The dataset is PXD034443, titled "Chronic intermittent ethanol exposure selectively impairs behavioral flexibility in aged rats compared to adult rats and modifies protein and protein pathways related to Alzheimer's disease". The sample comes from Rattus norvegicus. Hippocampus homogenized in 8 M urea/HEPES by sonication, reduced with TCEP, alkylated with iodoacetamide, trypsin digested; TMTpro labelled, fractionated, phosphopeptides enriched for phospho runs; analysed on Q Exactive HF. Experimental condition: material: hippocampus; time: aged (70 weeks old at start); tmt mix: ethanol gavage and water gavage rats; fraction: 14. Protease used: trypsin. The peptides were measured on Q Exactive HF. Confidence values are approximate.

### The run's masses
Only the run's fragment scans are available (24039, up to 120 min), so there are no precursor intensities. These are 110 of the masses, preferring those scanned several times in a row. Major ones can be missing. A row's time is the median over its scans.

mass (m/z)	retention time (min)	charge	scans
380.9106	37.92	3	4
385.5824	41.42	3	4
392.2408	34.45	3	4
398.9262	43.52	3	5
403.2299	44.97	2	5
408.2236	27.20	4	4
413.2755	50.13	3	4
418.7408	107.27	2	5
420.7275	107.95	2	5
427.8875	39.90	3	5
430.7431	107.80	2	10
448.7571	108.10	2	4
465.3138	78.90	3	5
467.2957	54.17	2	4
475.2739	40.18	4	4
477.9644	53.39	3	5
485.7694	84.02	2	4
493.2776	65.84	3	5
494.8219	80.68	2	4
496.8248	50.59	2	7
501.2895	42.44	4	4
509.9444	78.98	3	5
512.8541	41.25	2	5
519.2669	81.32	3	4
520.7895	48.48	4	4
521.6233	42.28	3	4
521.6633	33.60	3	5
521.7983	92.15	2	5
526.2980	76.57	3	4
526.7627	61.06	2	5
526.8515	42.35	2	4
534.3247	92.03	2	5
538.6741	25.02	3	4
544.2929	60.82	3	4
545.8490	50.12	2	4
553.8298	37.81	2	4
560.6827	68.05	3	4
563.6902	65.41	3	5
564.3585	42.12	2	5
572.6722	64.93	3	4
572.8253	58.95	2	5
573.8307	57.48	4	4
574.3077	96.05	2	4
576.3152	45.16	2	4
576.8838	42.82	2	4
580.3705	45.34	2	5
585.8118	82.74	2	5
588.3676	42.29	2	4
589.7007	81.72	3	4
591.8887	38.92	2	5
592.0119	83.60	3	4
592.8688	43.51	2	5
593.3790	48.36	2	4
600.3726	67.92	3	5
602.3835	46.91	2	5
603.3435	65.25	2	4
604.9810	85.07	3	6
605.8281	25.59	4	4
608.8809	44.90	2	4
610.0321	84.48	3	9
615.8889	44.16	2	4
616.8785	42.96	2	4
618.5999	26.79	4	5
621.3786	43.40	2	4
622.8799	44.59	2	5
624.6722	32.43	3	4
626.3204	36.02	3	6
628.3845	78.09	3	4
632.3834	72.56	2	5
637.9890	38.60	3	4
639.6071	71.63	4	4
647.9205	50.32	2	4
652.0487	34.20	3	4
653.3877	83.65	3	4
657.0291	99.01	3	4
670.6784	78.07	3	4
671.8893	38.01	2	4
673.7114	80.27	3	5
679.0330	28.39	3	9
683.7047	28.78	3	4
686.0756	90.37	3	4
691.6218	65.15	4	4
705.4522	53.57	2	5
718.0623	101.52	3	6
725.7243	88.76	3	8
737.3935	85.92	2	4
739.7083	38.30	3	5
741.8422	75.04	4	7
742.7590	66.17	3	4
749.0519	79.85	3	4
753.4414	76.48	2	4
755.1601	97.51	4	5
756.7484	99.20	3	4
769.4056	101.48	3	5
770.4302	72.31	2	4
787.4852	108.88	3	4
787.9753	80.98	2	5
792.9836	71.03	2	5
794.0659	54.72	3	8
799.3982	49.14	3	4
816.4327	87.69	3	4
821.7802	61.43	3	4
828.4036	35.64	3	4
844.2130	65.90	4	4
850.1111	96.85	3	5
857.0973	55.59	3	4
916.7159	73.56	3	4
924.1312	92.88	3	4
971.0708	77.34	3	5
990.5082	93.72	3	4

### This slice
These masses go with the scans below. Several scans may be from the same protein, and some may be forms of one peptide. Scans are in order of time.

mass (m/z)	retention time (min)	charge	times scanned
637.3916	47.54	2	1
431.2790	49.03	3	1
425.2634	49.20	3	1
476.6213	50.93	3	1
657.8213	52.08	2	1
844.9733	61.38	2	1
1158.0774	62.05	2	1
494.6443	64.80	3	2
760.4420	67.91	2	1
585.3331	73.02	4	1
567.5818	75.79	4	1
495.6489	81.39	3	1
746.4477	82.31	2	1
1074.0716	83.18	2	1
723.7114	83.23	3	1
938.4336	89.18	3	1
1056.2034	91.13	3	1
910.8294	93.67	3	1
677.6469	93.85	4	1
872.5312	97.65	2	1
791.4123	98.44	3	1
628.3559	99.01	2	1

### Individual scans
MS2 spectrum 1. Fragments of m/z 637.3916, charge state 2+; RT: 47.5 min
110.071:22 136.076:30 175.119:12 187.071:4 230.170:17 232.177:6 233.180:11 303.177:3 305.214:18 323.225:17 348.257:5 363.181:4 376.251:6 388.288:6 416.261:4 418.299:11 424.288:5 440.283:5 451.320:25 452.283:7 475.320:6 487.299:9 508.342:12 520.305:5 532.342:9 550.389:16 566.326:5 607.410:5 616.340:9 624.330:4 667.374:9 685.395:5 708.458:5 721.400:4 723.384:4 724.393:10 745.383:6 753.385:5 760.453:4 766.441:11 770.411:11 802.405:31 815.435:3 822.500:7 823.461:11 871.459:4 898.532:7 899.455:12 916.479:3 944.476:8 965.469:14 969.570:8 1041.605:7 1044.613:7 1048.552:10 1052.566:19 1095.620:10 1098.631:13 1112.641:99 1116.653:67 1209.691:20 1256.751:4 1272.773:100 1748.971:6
Leading candidate: (+304.21)-AGSFVGK(+304.21)
How sure: very likely, 90%
Protein: FAT atypical cadherin 4 (Fat4, D3ZEH1)
Labelled peaks: 451.32: y1 +K(+304.21), 508.34: y2 +G, 607.41: y3 +V, 898.53: y6 +GSF, 376.25: b1 +(+304.21)-A, 520.31: b3 +GS, 667.37: b4 +F, 766.44: b5 +V, 823.46: b6 +G, 348.26: a1, 305.21: whole tag

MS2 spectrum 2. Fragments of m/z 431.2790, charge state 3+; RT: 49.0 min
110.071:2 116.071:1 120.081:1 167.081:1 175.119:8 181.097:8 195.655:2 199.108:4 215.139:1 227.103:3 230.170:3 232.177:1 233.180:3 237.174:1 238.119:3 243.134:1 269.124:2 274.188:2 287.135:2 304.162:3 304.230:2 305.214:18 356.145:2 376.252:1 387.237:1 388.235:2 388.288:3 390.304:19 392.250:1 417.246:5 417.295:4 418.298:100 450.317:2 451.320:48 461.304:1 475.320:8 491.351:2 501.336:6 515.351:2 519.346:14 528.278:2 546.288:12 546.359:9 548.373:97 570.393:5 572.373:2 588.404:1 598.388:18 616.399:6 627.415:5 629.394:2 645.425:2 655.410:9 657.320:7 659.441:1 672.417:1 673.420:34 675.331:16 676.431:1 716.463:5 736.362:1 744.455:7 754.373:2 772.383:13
Leading candidate: (+304.21)-LPTGAPK(+304.21)
How sure: near certain, 99%
Protein: Cytoskeleton-associated protein 5 (Ckap5, A0A8I6ALB1)
Labelled peaks: 451.32: y1 +K(+304.21), 548.37: y2 +P, 676.43: y4 +GA, 418.30: b1 +(+304.21)-L, 515.35: b2 +P, 616.40: b3 +T, 673.42: b4 +G, 744.46: b5 +A, 598.39: b3-H2O, 655.41: b4-H2O, 390.30: a1, 588.40: a3, 645.43: a4, 716.46: a5, 181.10: int. PT-H2O, 199.11: int. PT, 305.21: whole tag

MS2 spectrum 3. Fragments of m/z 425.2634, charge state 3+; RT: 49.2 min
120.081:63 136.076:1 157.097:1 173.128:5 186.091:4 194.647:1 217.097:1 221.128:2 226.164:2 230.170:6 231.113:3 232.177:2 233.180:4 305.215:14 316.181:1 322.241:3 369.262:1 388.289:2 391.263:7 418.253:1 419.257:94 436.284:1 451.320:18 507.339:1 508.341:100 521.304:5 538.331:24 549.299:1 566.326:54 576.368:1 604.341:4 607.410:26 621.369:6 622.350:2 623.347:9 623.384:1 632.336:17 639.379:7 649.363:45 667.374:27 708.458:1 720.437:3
The same neutral mass as scan 1, at another charge, but 2 min later. Recurring here: that scan's b4, y1, y2 and y3.
Leading candidate: (+304.21)-AGSFVGK(+304.21)
How sure: likely, 65%
Protein: FAT atypical cadherin 4 (Fat4, D3ZEH1), if the peptide is right
Labelled peaks: 451.32: y1 +K(+304.21), 226.16: y1++, 508.34: y2 +G, 607.41: y3 +V, 667.37: b4, 649.36: b4-H2O, 639.38: a4, 419.26: p-H2O+++, 157.10: int. VG, 120.08: imm. F, 305.22: whole tag

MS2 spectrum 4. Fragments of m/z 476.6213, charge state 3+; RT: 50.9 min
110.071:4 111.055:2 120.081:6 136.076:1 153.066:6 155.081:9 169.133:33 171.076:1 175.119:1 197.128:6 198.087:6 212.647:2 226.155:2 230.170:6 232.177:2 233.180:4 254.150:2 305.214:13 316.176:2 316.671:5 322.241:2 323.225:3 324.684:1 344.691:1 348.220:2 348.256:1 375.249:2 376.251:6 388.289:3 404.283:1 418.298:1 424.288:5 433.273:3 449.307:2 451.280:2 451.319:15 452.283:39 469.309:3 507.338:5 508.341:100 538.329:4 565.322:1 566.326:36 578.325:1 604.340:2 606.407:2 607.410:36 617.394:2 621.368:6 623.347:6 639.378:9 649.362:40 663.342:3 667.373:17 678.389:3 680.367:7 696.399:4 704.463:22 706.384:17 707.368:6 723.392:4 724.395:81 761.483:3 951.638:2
Leading candidate: (+304.21)-FNTGPVGK(+304.21)
How sure: near certain, 99%
Protein: Pre-mRNA-processing-splicing factor 8 (Prpf8, G3V6H2)
Labelled peaks: 451.32: y1 +K(+304.21), 508.34: y2 +G, 607.41: y3 +V, 704.46: y4 +P, 761.48: y5 +G, 452.28: b1 +(+304.21)-F, 566.33: b2 +N, 667.37: b3 +T, 724.40: b4 +G, 649.36: b3-H2O, 706.38: b4-H2O, 707.37: b4-NH3, 424.29: a1, 538.33: a2, 639.38: a3, 696.40: a4, 155.08: int. GP, 169.13: int. PV-CO, 197.13: int. PV, 254.15: int. GPV, 120.08: imm. F, 305.21: whole tag

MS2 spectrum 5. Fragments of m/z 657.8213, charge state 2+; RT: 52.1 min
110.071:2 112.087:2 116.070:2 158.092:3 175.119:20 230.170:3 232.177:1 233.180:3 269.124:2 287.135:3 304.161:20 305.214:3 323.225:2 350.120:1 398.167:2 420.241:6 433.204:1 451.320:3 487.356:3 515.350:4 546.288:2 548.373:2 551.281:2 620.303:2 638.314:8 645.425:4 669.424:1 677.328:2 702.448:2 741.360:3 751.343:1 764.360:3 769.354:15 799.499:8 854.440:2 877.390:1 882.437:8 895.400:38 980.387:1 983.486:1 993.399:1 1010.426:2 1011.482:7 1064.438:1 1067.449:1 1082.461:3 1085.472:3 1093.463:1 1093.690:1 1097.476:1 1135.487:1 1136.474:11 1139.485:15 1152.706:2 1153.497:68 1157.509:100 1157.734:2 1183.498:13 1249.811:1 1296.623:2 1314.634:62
Leading candidate: (+304.21)-DMSMLEER
How sure: near certain, 99%
Protein: Cytoskeleton-associated protein 5 (Ckap5, A0A8I6ALB1)
Labelled peaks: 175.12: y1 +R, 304.16: y2 +E, 433.20: y3 +E, 546.29: y4 +L, 677.33: y5 +M, 764.36: y6 +S, 895.40: y7 +M, 420.24: b1 +(+304.21)-D, 551.28: b2 +M, 638.31: b3 +S, 769.35: b4 +M, 882.44: b5 +L, 1011.48: b6 +E, 158.09: y1-NH3, 287.14: y2-NH3, 877.39: y7-H2O, 620.30: b3-H2O, 751.34: b4-H2O, 741.36: a4, 854.44: a5, 983.49: a6, 1314.63: p, 350.12: int. MSM, 112.09: imm. R-NH3, 305.21: whole tag

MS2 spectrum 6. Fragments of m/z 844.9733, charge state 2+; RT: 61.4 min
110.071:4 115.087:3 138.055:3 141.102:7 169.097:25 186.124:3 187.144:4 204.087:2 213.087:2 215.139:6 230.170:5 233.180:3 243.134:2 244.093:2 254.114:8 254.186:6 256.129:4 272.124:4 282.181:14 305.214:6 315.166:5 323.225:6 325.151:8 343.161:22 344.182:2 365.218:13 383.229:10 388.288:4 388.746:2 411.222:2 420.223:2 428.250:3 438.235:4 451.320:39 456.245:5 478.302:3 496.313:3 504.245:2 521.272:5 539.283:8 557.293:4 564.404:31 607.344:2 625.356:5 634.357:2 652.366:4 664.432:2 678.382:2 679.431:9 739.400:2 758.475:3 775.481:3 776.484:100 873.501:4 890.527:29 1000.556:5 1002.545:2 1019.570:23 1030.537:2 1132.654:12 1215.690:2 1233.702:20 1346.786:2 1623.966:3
Leading candidate: SSPAITLENPDIK(+304.21)
How sure: near certain, 99%
Protein: NADH-cytochrome b5 reductase 3 (Cyb5r3, P20070)
Labelled peaks: 451.32: y1 +K(+304.21), 564.40: y2 +I, 679.43: y3 +D, 776.48: y4 +P, 890.53: y5 +N, 1019.57: y6 +E, 1132.65: y7 +L, 1233.70: y8 +T, 1346.79: y9 +I, 272.12: b3 +SSP, 343.16: b4 +A, 456.25: b5 +I, 557.29: b6 +T, 758.48: y4-H2O, 873.50: y5-NH3, 1002.55: y6-NH3, 1215.69: y8-H2O, 254.11: b3-H2O, 325.15: b4-H2O, 438.24: b5-H2O, 539.28: b6-H2O, 652.37: b7-H2O, 315.17: a4, 428.25: a5, 141.10: int. PA-CO, 169.10: int. PA, 187.14: int. IT-CO, 213.09: int. PD, 215.14: int. IT, 243.13: int. LE, 244.09: int. EN, 256.13: int. SPA, 282.18: int. PAI, 344.18: int. TLE, 383.23: int. PAIT, 496.31: int. PAITL, 625.36: int. PAITLE, 305.21: whole tag

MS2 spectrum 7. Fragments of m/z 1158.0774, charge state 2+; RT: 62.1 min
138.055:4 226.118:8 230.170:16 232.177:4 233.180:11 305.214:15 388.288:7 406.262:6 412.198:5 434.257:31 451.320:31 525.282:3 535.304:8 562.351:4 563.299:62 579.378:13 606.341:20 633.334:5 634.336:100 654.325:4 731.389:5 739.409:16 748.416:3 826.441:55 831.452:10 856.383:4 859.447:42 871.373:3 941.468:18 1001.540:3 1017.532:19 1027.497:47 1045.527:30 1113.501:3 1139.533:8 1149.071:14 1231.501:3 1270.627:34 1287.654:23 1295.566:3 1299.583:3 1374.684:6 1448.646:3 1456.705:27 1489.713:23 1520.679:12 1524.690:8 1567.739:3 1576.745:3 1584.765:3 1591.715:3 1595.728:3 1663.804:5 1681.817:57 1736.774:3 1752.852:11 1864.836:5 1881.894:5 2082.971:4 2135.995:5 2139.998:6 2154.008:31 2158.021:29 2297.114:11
Leading candidate: (+304.21)-EEAPQWLESDSC(+57.02)QK(+304.21)
How sure: near certain, 99%
Protein: WD repeat and FYVE domain-containing protein 1 (Wdfy1, A0A0G2K3L8)
Labelled peaks: 451.32: y1 +K(+304.21), 579.38: y2 +Q, 739.41: y3 +C(+57.02), 826.44: y4 +S, 941.47: y5 +D, 1270.63: y8 +LES, 1456.71: y9 +W, 1584.77: y10 +Q, 1681.82: y11 +P, 1752.85: y12 +A, 1881.89: y13 +E, 434.26: b1 +(+304.21)-E, 563.30: b2 +E, 634.34: b3 +A, 731.39: b4 +P, 859.45: b5 +Q, 1045.53: b6 +W, 1287.65: b8 +LE, 1374.68: b9 +S, 1489.71: b10 +D, 1576.75: b11 +S, 1736.77: b12 +C(+57.02), 1864.84: b13 +Q, 562.35: y2-NH3, 1139.53: y7-H2O, 1567.74: y10-NH3, 1663.80: y11-H2O, 406.26: a1, 535.30: a2, 606.34: a3, 831.45: a5, 1017.53: a6, 1149.07: p-H2O++, 226.12: int. PQ, 412.20: int. PQW, 525.28: int. PQWL, 654.33: int. PQWLE, 305.21: whole tag

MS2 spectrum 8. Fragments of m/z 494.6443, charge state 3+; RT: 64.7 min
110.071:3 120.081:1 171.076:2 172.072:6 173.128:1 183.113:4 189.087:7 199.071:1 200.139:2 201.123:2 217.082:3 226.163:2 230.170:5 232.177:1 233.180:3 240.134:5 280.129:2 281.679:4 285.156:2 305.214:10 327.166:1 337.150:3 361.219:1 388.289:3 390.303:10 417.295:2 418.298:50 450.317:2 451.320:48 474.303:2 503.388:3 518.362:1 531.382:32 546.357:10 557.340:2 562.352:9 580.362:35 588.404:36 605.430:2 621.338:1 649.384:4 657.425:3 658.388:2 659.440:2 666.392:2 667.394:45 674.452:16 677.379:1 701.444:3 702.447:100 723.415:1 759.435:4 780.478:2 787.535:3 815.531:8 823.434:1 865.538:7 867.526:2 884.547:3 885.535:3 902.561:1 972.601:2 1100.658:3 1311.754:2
Leading candidate: (+304.21)-LIGNLSEK(+304.21)
How sure: near certain, 99%
Protein: Cytoskeleton-associated protein 5 (Ckap5, A0A8I6ALB1)
Labelled peaks: 451.32: y1 +K(+304.21), 226.16: y1++, 580.36: y2 +E, 667.39: y3 +S, 780.48: y4 +L, 418.30: b1 +(+304.21)-L, 531.38: b2 +I, 588.40: b3 +G, 702.45: b4 +N, 815.53: b5 +L, 902.56: b6 +S, 562.35: y2-H2O, 281.68: y2-H2O++, 649.38: y3-H2O, 884.55: b6-H2O, 885.54: b6-NH3, 390.30: a1, 503.39: a2, 674.45: a4, 787.54: a5, 172.07: int. GN, 173.13: int. LS-CO, 183.11: int. LS-H2O, 189.09: int. SE-CO, 199.07: int. SE-H2O, 201.12: int. LS, 217.08: int. SE, 285.16: int. IGN, 305.21: whole tag

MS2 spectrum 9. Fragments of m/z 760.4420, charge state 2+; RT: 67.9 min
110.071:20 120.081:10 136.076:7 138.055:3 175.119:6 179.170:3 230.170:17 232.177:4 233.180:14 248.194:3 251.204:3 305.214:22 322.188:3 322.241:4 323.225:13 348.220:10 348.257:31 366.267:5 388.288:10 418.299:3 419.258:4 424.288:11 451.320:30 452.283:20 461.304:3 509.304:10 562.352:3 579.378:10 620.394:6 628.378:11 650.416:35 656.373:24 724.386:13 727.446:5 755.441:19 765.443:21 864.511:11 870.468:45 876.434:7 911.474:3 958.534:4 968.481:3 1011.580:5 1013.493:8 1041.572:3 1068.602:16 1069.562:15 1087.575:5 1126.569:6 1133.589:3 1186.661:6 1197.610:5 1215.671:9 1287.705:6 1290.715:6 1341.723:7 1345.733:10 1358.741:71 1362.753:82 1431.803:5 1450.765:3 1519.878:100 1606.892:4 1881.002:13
Leading candidate: (+304.21)-FGFVDAQK(+304.21)
How sure: near certain, 99%
Protein: Pre-mRNA-processing-splicing factor 8 (Prpf8, G3V6H2)
Labelled peaks: 451.32: y1 +K(+304.21), 579.38: y2 +Q, 650.42: y3 +A, 765.44: y4 +D, 864.51: y5 +V, 1011.58: y6 +F, 1068.60: y7 +G, 452.28: b1 +(+304.21)-F, 509.30: b2 +G, 656.37: b3 +F, 755.44: b4 +V, 870.47: b5 +D, 1069.56: b7 +AQ, 562.35: y2-NH3, 424.29: a1, 628.38: a3, 727.45: a4, 1041.57: a7, 1519.88: p, 120.08: imm. F, 305.21: whole tag
Likely co-fragmented peptide: (+304.21)-NPTFM(+15.99)GLALHC(+57.02)IANVGSR (3+, m/z 760.06): 175.12: y1, 876.43: y8, 968.48: b6, 1013.49: y9, 1197.61: y11

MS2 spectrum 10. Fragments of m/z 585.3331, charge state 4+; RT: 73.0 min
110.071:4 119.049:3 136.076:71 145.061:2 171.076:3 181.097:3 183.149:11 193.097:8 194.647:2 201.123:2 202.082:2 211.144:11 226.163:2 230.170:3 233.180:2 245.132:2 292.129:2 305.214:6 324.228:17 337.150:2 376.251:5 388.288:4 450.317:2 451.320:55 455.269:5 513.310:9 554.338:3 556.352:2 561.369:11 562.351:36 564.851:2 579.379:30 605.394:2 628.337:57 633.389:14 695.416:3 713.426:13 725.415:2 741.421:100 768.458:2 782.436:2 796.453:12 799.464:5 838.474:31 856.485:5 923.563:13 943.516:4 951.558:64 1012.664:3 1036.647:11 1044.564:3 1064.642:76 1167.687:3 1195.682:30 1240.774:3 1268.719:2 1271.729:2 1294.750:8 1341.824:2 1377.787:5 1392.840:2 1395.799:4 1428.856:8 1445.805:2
Leading candidate: (+304.21)-AHDIPILMVTSGGYQK(+304.21)
How sure: near certain, 99%
Protein: Histone deacetylase 11 (Hdac11, A0ABK0KYX2)
Labelled peaks: 451.32: y1 +K(+304.21), 226.16: y1++, 579.38: y2 +Q, 799.46: y4 +GY, 856.49: y5 +G, 943.52: y6 +S, 1044.56: y7 +T, 376.25: b1 +(+304.21)-A, 513.31: b2 +H, 628.34: b3 +D, 741.42: b4 +I, 838.47: b5 +P, 951.56: b6 +I, 1064.64: b7 +L, 1195.68: b8 +M, 1294.75: b9 +V, 1395.80: b10 +T, 561.37: y2-H2O, 562.35: y2-NH3, 725.42: y3-NH3, 782.44: y4-NH3, 1377.79: b10-H2O, 713.43: a4, 923.56: a6, 1036.65: a7, 1167.69: a8, 145.06: int. SG, 183.15: int. IP-CO, 201.12: int. VT, 202.08: int. SGG, 211.14: int. IP, 245.13: int. LM, 292.13: int. YQ, 324.23: int. IPI, 455.27: int. PILM, 554.34: int. PILMV, 110.07: imm. H, 136.08: imm. Y, 305.21: whole tag

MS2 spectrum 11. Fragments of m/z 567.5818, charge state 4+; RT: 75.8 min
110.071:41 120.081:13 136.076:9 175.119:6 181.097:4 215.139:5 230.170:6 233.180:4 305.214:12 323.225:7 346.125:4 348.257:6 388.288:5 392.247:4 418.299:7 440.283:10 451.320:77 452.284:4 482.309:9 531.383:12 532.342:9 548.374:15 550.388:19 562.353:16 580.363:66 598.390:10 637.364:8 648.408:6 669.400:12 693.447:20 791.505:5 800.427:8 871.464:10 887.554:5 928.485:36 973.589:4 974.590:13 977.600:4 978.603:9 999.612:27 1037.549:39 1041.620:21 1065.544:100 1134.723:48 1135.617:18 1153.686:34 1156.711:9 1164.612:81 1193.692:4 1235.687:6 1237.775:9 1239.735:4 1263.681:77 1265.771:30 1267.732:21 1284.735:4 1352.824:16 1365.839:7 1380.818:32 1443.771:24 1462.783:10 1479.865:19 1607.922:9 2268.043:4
Leading candidate: (+304.21)-FGQYAGHVVPTILEK(+304.21)
How sure: near certain, 99%
Protein: Cytoskeleton-associated protein 5 (Ckap5, A0A8I6ALB1)
Labelled peaks: 451.32: y1 +K(+304.21), 580.36: y2 +E, 693.45: y3 +L, 452.28: b1 +(+304.21)-F, 637.36: b3 +GQ, 800.43: b4 +Y, 871.46: b5 +A, 928.49: b6 +G, 1065.54: b7 +H, 1164.61: b8 +V, 1263.68: b9 +V, 562.35: y2-H2O, 1443.77: b11-H2O, 1037.55: a7, 1235.69: a9, 215.14: int. TI, 110.07: imm. H, 120.08: imm. F, 136.08: imm. Y, 305.21: whole tag

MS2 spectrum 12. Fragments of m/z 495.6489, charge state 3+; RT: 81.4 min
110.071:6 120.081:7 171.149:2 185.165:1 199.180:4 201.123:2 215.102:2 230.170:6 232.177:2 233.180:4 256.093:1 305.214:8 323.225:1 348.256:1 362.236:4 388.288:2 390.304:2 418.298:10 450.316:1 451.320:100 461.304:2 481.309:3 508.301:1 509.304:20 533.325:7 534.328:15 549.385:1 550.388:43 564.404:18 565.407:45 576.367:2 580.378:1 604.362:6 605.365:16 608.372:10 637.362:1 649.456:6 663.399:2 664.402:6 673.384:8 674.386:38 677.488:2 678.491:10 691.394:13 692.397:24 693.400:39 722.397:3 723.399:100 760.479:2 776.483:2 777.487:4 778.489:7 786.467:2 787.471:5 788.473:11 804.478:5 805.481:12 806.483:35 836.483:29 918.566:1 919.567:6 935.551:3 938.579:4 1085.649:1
Leading candidate: (+304.21)-GFVDLVVK(+304.21)
How sure: near certain, 99%
Protein: NADH-cytochrome b5 reductase 3 (Cyb5r3, P20070)
Labelled peaks: 451.32: y1 +K(+304.21), 550.39: y2 +V, 649.46: y3 +V, 362.24: b1 +(+304.21)-G, 509.30: b2 +F, 608.37: b3 +V, 723.40: b4 +D, 836.48: b5 +L, 935.55: b6 +V, 481.31: a2, 580.38: a3, 215.10: int. VD, 120.08: imm. F, 305.21: whole tag
Likely co-fragmented peptide: (+304.21)-LDASLIIK(+304.21) (3+, m/z 494.32): 533.33: b2, 564.40: y2, 604.36: b3, 677.49: y3, 691.39: b4, 804.48: b5

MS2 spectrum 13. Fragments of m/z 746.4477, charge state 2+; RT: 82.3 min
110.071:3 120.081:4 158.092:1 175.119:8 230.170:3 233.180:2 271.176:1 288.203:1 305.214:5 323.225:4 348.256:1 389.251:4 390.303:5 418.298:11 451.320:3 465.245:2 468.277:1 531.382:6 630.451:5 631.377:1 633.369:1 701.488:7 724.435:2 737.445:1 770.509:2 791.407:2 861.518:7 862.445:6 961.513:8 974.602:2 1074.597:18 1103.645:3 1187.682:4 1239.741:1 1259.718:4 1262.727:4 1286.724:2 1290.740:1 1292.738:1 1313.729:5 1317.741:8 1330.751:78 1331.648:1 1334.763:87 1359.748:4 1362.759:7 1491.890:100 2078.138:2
Leading candidate: (+304.21)-IIVAC(+57.02)IETLR
How sure: near certain, 99%
Protein: Cytoskeleton-associated protein 5 (Ckap5, A0A8I6ALB1)
Labelled peaks: 175.12: y1 +R, 288.20: y2 +L, 389.25: y3 +T, 631.38: y5 +IE, 791.41: y6 +C(+57.02), 862.45: y7 +A, 961.51: y8 +V, 1074.60: y9 +I, 418.30: b1 +(+304.21)-I, 531.38: b2 +I, 630.45: b3 +V, 701.49: b4 +A, 861.52: b5 +C(+57.02), 974.60: b6 +I, 1103.65: b7 +E, 158.09: y1-NH3, 271.18: y2-NH3, 390.30: a1, 737.45: p-H2O++, 1491.89: p, 305.21: whole tag

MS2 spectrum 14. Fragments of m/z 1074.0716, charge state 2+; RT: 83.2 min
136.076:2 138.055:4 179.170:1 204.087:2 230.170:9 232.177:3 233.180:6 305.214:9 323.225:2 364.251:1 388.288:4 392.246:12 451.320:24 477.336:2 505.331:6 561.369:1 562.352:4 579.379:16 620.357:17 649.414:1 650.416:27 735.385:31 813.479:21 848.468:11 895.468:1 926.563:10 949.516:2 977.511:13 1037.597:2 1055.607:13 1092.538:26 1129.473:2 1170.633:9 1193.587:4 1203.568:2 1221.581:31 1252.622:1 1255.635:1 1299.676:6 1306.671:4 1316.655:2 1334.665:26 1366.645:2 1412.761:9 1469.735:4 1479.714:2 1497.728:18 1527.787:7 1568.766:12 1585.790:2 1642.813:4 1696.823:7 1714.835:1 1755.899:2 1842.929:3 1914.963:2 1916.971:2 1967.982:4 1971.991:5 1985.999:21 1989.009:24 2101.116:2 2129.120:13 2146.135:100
Leading candidate: (+304.21)-SIDDLEDELYAQK(+304.21)
How sure: near certain, 99%
Protein: Tropomyosin alpha-1 chain (Tpm1, P04692)
Labelled peaks: 451.32: y1 +K(+304.21), 579.38: y2 +Q, 650.42: y3 +A, 813.48: y4 +Y, 926.56: y5 +L, 1055.61: y6 +E, 1170.63: y7 +D, 1299.68: y8 +E, 1412.76: y9 +L, 1527.79: y10 +D, 1642.81: y11 +D, 1755.90: y12 +I, 392.25: b1 +(+304.21)-S, 505.33: b2 +I, 620.36: b3 +D, 735.39: b4 +D, 848.47: b5 +L, 977.51: b6 +E, 1092.54: b7 +D, 1221.58: b8 +E, 1334.67: b9 +L, 1497.73: b10 +Y, 1568.77: b11 +A, 1696.82: b12 +Q, 561.37: y2-H2O, 562.35: y2-NH3, 1037.60: y6-H2O, 1203.57: b8-H2O, 1316.66: b9-H2O, 1479.71: b10-H2O, 364.25: a1, 477.34: a2, 949.52: a6, 1193.59: a8, 1306.67: a9, 1469.74: a10, 136.08: imm. Y, 305.21: whole tag

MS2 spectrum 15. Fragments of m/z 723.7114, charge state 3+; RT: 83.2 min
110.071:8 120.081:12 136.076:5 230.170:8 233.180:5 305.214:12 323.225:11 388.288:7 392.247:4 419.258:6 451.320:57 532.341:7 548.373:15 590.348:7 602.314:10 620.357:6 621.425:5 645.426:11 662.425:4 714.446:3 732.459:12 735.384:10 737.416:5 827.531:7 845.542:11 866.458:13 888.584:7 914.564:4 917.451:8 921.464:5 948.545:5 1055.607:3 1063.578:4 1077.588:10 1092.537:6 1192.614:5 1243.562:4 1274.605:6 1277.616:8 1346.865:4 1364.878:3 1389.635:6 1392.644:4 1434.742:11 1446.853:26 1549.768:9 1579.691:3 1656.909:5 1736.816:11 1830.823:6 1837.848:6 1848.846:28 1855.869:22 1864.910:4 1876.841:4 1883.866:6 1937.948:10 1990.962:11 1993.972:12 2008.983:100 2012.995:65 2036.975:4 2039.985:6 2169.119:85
Compared with scan 14, this peptide measures about 21.98 Da heavier. Shared peaks include scan 14's b1, b3, b4, b7 and y1. Shifted by that mass: scan 14's b8 to 1243.56, y6 to 1077.59, y7 to 1192.61, y9 to 1434.74, y10 to 1549.77.
Leading candidate: (+304.21)-SIDDLEDELYAQK(+304.21) plus a sodium ion in place of a proton (+21.982 Da), site not determined
How sure: very likely, 90%
Protein: Tropomyosin alpha-1 chain (Tpm1, P04692)
Labelled peaks: 451.32: y1 +K(+304.21), 1077.59: y6, 1192.61: y7 +D, 1434.74: y9 +LE, 1549.77: y10 +D, 392.25: b1 +(+304.21)-S, 620.36: b3 +ID, 735.38: b4 +D, 1092.54: b7 +LED, 1243.56: b8 +E(+21.98), 2169.12: p, 136.08: imm. Y, 305.21: whole tag

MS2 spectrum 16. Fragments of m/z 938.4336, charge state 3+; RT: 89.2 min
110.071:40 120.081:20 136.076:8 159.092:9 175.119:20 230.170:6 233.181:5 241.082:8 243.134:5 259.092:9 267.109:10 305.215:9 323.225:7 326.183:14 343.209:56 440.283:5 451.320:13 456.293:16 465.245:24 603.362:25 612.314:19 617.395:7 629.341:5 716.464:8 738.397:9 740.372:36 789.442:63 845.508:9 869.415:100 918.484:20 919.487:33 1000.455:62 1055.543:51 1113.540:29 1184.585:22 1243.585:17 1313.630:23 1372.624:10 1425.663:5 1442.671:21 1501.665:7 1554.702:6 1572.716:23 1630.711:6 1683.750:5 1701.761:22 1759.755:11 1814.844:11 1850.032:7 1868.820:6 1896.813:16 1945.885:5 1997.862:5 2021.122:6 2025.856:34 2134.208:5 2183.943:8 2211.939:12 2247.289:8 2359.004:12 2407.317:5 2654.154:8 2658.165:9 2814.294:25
Leading candidate: (+304.21)-C(+57.02)FQEMLEEEEEHEWFIPAR
How sure: near certain, 99%
Protein: Polyadenylate-binding protein-interacting protein 2 (Paip2, Q6AXZ0)
Labelled peaks: 175.12: y1 +R, 343.21: y3 +PA, 456.29: y4 +I, 603.36: y5 +F, 789.44: y6 +W, 918.48: y7 +E, 1055.54: y8 +H, 1184.59: y9 +E, 1313.63: y10 +E, 1442.67: y11 +E, 465.25: b1 +(+304.21)-C(+57.02), 612.31: b2 +F, 740.37: b3 +Q, 869.42: b4 +E, 1000.46: b5 +M, 1113.54: b6 +L, 326.18: y3-NH3, 241.08: int. EE-H2O, 243.13: int. LE, 259.09: int. EE, 267.11: int. EH, 110.07: imm. H, 120.08: imm. F, 159.09: imm. W, 305.22: whole tag

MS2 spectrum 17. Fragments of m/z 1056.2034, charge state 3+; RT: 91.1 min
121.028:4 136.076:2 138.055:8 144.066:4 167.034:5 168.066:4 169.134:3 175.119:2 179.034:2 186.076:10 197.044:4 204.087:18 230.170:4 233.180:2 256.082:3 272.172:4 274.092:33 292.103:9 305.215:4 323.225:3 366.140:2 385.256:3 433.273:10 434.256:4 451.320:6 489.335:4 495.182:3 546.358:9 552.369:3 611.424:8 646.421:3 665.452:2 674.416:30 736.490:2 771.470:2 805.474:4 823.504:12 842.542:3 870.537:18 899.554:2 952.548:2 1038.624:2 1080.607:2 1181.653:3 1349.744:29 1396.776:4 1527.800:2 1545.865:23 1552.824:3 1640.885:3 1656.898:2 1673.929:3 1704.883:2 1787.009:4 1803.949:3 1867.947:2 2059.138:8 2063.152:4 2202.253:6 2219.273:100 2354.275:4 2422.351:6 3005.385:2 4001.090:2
Leading candidate: (+304.21)-QLQPVPAT(+947.32)QEPDIILPR
How sure: very likely, 90%
Protein: Delta and Notch-like epidermal growth factor-related receptor (Dner, A0A1W2Q656)
Labelled peaks: 175.12: y1 +R, 272.17: y2 +P, 385.26: y3 +L, 611.42: y5 +II, 823.50: y7 +PD, 952.55: y8 +E, 1080.61: y9 +Q, 1181.65: y10 +T, 1349.74: y12 +PA, 1545.87: y14 +PV, 1673.93: y15 +Q, 1787.01: y16 +L, 433.27: b1 +(+304.21)-Q, 546.36: b2 +L, 674.42: b3 +Q, 771.47: b4 +P, 870.54: b5 +V, 1038.62: b7 +PA, 1396.78: b10 +TQE, 1656.90: y15-NH3, 646.42: a3, 842.54: a5, 138.06: HexNAc fragment, 144.07: HexNAc fragment, 168.07: HexNAc-2H2O, 186.08: HexNAc-H2O, 204.09: HexNAc, 274.09: NeuAc-H2O, 292.10: NeuAc, 366.14: HexHexNAc, 2219.27: Y0, 2422.35: Y1, 305.22: whole tag

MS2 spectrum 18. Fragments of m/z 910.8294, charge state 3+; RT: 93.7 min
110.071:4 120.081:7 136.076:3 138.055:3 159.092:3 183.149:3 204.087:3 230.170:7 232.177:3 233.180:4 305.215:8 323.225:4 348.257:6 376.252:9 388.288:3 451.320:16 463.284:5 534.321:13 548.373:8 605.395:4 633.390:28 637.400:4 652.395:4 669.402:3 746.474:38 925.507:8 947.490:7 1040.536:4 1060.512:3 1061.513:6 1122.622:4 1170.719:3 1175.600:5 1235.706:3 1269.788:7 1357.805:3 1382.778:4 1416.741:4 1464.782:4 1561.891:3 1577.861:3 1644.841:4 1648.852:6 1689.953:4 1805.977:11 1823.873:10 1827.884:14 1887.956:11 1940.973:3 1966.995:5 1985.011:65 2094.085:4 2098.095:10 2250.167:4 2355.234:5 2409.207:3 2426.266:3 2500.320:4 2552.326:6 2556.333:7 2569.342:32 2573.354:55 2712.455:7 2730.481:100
Leading candidate: no reliable match

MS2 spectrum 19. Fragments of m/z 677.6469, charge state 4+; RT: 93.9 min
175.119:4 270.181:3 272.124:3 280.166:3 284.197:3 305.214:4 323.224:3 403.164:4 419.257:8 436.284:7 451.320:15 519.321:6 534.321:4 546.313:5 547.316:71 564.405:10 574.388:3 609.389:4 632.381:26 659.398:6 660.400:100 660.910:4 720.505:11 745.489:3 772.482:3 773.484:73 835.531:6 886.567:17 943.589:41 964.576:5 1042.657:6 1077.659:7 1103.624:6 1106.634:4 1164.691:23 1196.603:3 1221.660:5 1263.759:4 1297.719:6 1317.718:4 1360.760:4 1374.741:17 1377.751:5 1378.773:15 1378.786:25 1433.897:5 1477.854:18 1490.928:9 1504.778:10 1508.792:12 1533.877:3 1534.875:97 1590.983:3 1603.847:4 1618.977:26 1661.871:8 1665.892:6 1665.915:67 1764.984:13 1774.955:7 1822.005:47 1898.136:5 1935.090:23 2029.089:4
Leading candidate: (+304.21)-NQLILGVMGVDVSLEDIK(+304.21)R
How sure: near certain, 99%
Protein: Voltage-dependent calcium channel subunit alpha-2/delta-1 (Cacna2d1, P54290)
Labelled peaks: 175.12: y1 +R, 720.51: y3 +IK(+304.21), 835.53: y4 +D, 964.58: y5 +E, 1077.66: y6 +L, 1164.69: y7 +S, 1263.76: y8 +V, 632.38: y8++, 1378.79: y9 +D, 1477.85: y10 +V, 1534.88: y11 +G, 1665.92: y12 +M, 1764.98: y13 +V, 1822.01: y14 +G, 1935.09: y15 +L, 419.26: b1 +(+304.21)-N, 547.32: b2 +Q, 660.40: b3 +L, 773.48: b4 +I, 886.57: b5 +L, 943.59: b6 +G, 1042.66: b7 +V, 519.32: a2, 745.49: a4, 270.18: int. LGV, 272.12: int. GVD, 284.20: int. ILG, 403.16: int. MGVD, 305.21: whole tag

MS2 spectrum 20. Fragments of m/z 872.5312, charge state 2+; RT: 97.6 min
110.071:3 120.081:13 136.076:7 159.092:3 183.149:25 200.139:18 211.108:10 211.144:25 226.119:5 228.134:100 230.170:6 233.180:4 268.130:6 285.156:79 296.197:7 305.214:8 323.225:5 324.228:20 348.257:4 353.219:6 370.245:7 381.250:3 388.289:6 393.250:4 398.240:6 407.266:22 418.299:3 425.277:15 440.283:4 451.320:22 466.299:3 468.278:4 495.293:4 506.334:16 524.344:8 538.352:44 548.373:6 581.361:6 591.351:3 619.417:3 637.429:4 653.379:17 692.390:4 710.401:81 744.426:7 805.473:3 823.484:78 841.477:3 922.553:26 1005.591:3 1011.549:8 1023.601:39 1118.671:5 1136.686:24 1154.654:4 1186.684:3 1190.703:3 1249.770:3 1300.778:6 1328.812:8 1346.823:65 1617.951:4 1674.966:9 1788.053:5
Leading candidate: NLGIPILTVLGDSK(+304.21)
How sure: near certain, 99%
Protein: Cytoskeleton-associated protein 5 (Ckap5, A0A8I6ALB1)
Labelled peaks: 451.32: y1 +K(+304.21), 538.35: y2 +S, 653.38: y3 +D, 710.40: y4 +G, 823.48: y5 +L, 922.55: y6 +V, 1023.60: y7 +T, 1136.69: y8 +L, 1249.77: y9 +I, 1346.82: y10 +P, 228.13: b2 +NL, 285.16: b3 +G, 398.24: b4 +I, 495.29: b5 +P, 692.39: y4-H2O, 1005.59: y7-H2O, 1118.67: y8-H2O, 1328.81: y10-H2O, 211.11: b2-NH3, 268.13: b3-NH3, 591.35: b6-NH3, 200.14: a2, 370.25: a4, 183.15: int. IP-CO, 211.14: int. IP, 324.23: int. IPI, 381.25: int. LGIP, 425.28: int. PILT, 524.34: int. PILTV, 637.43: int. PILTVL, 305.21: whole tag

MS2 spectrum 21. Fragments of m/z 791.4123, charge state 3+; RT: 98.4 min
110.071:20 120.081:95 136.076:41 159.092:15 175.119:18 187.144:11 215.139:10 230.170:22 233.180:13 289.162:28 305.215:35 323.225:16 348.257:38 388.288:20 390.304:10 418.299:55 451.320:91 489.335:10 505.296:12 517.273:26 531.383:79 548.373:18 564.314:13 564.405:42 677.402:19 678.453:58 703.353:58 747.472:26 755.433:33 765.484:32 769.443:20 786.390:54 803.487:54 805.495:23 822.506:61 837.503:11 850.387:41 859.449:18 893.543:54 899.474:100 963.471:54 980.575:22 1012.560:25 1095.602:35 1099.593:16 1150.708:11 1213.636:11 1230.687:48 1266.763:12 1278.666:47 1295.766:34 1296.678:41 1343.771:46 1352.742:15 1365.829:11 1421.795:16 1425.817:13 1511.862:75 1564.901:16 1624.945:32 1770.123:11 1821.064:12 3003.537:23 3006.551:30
Leading candidate: (+304.21)-LLFSGASDNSIIM(+15.99)WDIGGR
How sure: near certain, 99%
Protein: WD repeat and FYVE domain-containing protein 1 (Wdfy1, A0A0G2K3L8)
Labelled peaks: 175.12: y1 +R, 289.16: y3 +GG, 517.27: y5 +DI, 703.35: y6 +W, 850.39: y7 +M(+15.99), 963.47: y8 +I, 418.30: b1 +(+304.21)-L, 531.38: b2 +L, 678.45: b3 +F, 765.48: b4 +S, 822.51: b5 +G, 893.54: b6 +A, 980.58: b7 +S, 1095.60: b8 +D, 1296.68: b10 +NS, 786.39: y7-CH4SO, 899.47: y8-CH4SO, 1012.56: y9-CH4SO, 1099.59: y10-CH4SO, 1213.64: y11-CH4SO, 747.47: b4-H2O, 1278.67: b10-H2O, 390.30: a1, 120.08: imm. F, 159.09: imm. W, 305.22: whole tag

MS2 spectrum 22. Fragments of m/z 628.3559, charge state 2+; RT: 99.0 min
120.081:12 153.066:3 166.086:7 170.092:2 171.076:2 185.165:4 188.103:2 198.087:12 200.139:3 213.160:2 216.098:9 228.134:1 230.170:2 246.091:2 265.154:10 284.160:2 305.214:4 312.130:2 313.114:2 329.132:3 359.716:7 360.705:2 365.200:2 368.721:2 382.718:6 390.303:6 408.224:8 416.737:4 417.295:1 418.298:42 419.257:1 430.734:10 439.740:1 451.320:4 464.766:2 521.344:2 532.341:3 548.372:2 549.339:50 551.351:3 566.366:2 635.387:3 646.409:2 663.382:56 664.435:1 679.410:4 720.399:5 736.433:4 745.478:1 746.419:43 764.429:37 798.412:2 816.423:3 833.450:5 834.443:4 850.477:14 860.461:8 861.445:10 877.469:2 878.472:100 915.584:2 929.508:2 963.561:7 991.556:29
Leading candidate: (+304.21)-LMNTNLVF
How sure: near certain, 99%
Protein: Voltage-dependent calcium channel subunit alpha-2/delta-1 (Cacna2d1, P54290)
Labelled peaks: 166.09: y1 +F, 265.15: y2 +V, 418.30: b1 +(+304.21)-L, 549.34: b2 +M, 663.38: b3 +N, 764.43: b4 +T, 878.47: b5 +N, 991.56: b6 +L, 746.42: b4-H2O, 860.46: b5-H2O, 861.45: b5-NH3, 390.30: a1, 521.34: a2, 635.39: a3, 736.43: a4, 850.48: a5, 963.56: a6, 185.17: int. LV-CO, 188.10: int. NT-CO, 198.09: int. NT-H2O, 200.14: int. NL-CO, 213.16: int. LV, 216.10: int. NT, 228.13: int. NL, 246.09: int. MN, 120.08: imm. F, 305.21: whole tag

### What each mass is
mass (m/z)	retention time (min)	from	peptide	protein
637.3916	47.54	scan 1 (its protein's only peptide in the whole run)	(+304.21)-AGSFVGK(+304.21)	Fat4 (rests on one peptide)
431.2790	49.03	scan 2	(+304.21)-LPTGAPK(+304.21)	Ckap5
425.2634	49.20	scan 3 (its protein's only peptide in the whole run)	(+304.21)-AGSFVGK(+304.21) (uncertain)	Fat4, if the peptide is right (rests on one peptide)
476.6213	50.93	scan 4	(+304.21)-FNTGPVGK(+304.21)	Prpf8
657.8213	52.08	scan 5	(+304.21)-DMSMLEER	Ckap5
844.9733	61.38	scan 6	SSPAITLENPDIK(+304.21)	Cyb5r3
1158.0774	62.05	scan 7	(+304.21)-EEAPQWLESDSC(+57.02)QK(+304.21)	Wdfy1
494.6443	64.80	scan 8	(+304.21)-LIGNLSEK(+304.21)	Ckap5
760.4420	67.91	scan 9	(+304.21)-FGFVDAQK(+304.21)	Prpf8
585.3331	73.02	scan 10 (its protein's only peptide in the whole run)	(+304.21)-AHDIPILMVTSGGYQK(+304.21)	Hdac11 (rests on one peptide)
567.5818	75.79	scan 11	(+304.21)-FGQYAGHVVPTILEK(+304.21)	Ckap5
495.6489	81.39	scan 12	(+304.21)-GFVDLVVK(+304.21)	Cyb5r3
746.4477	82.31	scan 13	(+304.21)-IIVAC(+57.02)IETLR	Ckap5
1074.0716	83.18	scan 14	(+304.21)-SIDDLEDELYAQK(+304.21)	Tpm1
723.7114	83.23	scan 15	(+304.21)-SIDDLEDELYAQK(+304.21) + a sodium ion in place of a proton (+21.982 Da) (site open)	Tpm1
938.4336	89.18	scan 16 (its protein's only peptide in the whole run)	(+304.21)-C(+57.02)FQEMLEEEEEHEWFIPAR	Paip2 (rests on one peptide)
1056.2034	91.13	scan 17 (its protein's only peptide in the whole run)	(+304.21)-QLQPVPAT(+947.32)QEPDIILPR	Dner (rests on one peptide)
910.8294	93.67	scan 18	unknown	-
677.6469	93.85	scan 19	(+304.21)-NQLILGVMGVDVSLEDIK(+304.21)R	Cacna2d1
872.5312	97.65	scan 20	NLGIPILTVLGDSK(+304.21)	Ckap5
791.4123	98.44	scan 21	(+304.21)-LLFSGASDNSIIM(+15.99)WDIGGR	Wdfy1
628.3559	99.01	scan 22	(+304.21)-LMNTNLVF	Cacna2d1

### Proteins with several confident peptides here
- Scans 2, 5, 8, 11, 13 and 20: 6 peptides of Cytoskeleton-associated protein 5 (Ckap5, A0A8I6ALB1). These scans cover residues 140-149, 221-227, 355-369, 941-954 and 1404-1419 of its 2040 residues.
- Scans 4 and 9: 2 peptides of Pre-mRNA-processing-splicing factor 8 (Prpf8, G3V6H2). These scans cover residues 51-58 and 616-623 of its 2335 residues.
- Scans 6 and 12: 2 peptides of NADH-cytochrome b5 reductase 3 (Cyb5r3, P20070). These scans cover residues 30-42 and 104-111 of its 301 residues.
- Scans 7 and 21: 2 peptides of WD repeat and FYVE domain-containing protein 1 (Wdfy1, A0A0G2K3L8). These scans cover residues 213-231 and 276-289 of its 410 residues.
- Scans 19 and 22: 2 peptides of Voltage-dependent calcium channel subunit alpha-2/delta-1 (Cacna2d1, P54290). These scans cover residues 480-498 and 996-1003 of its 1091 residues.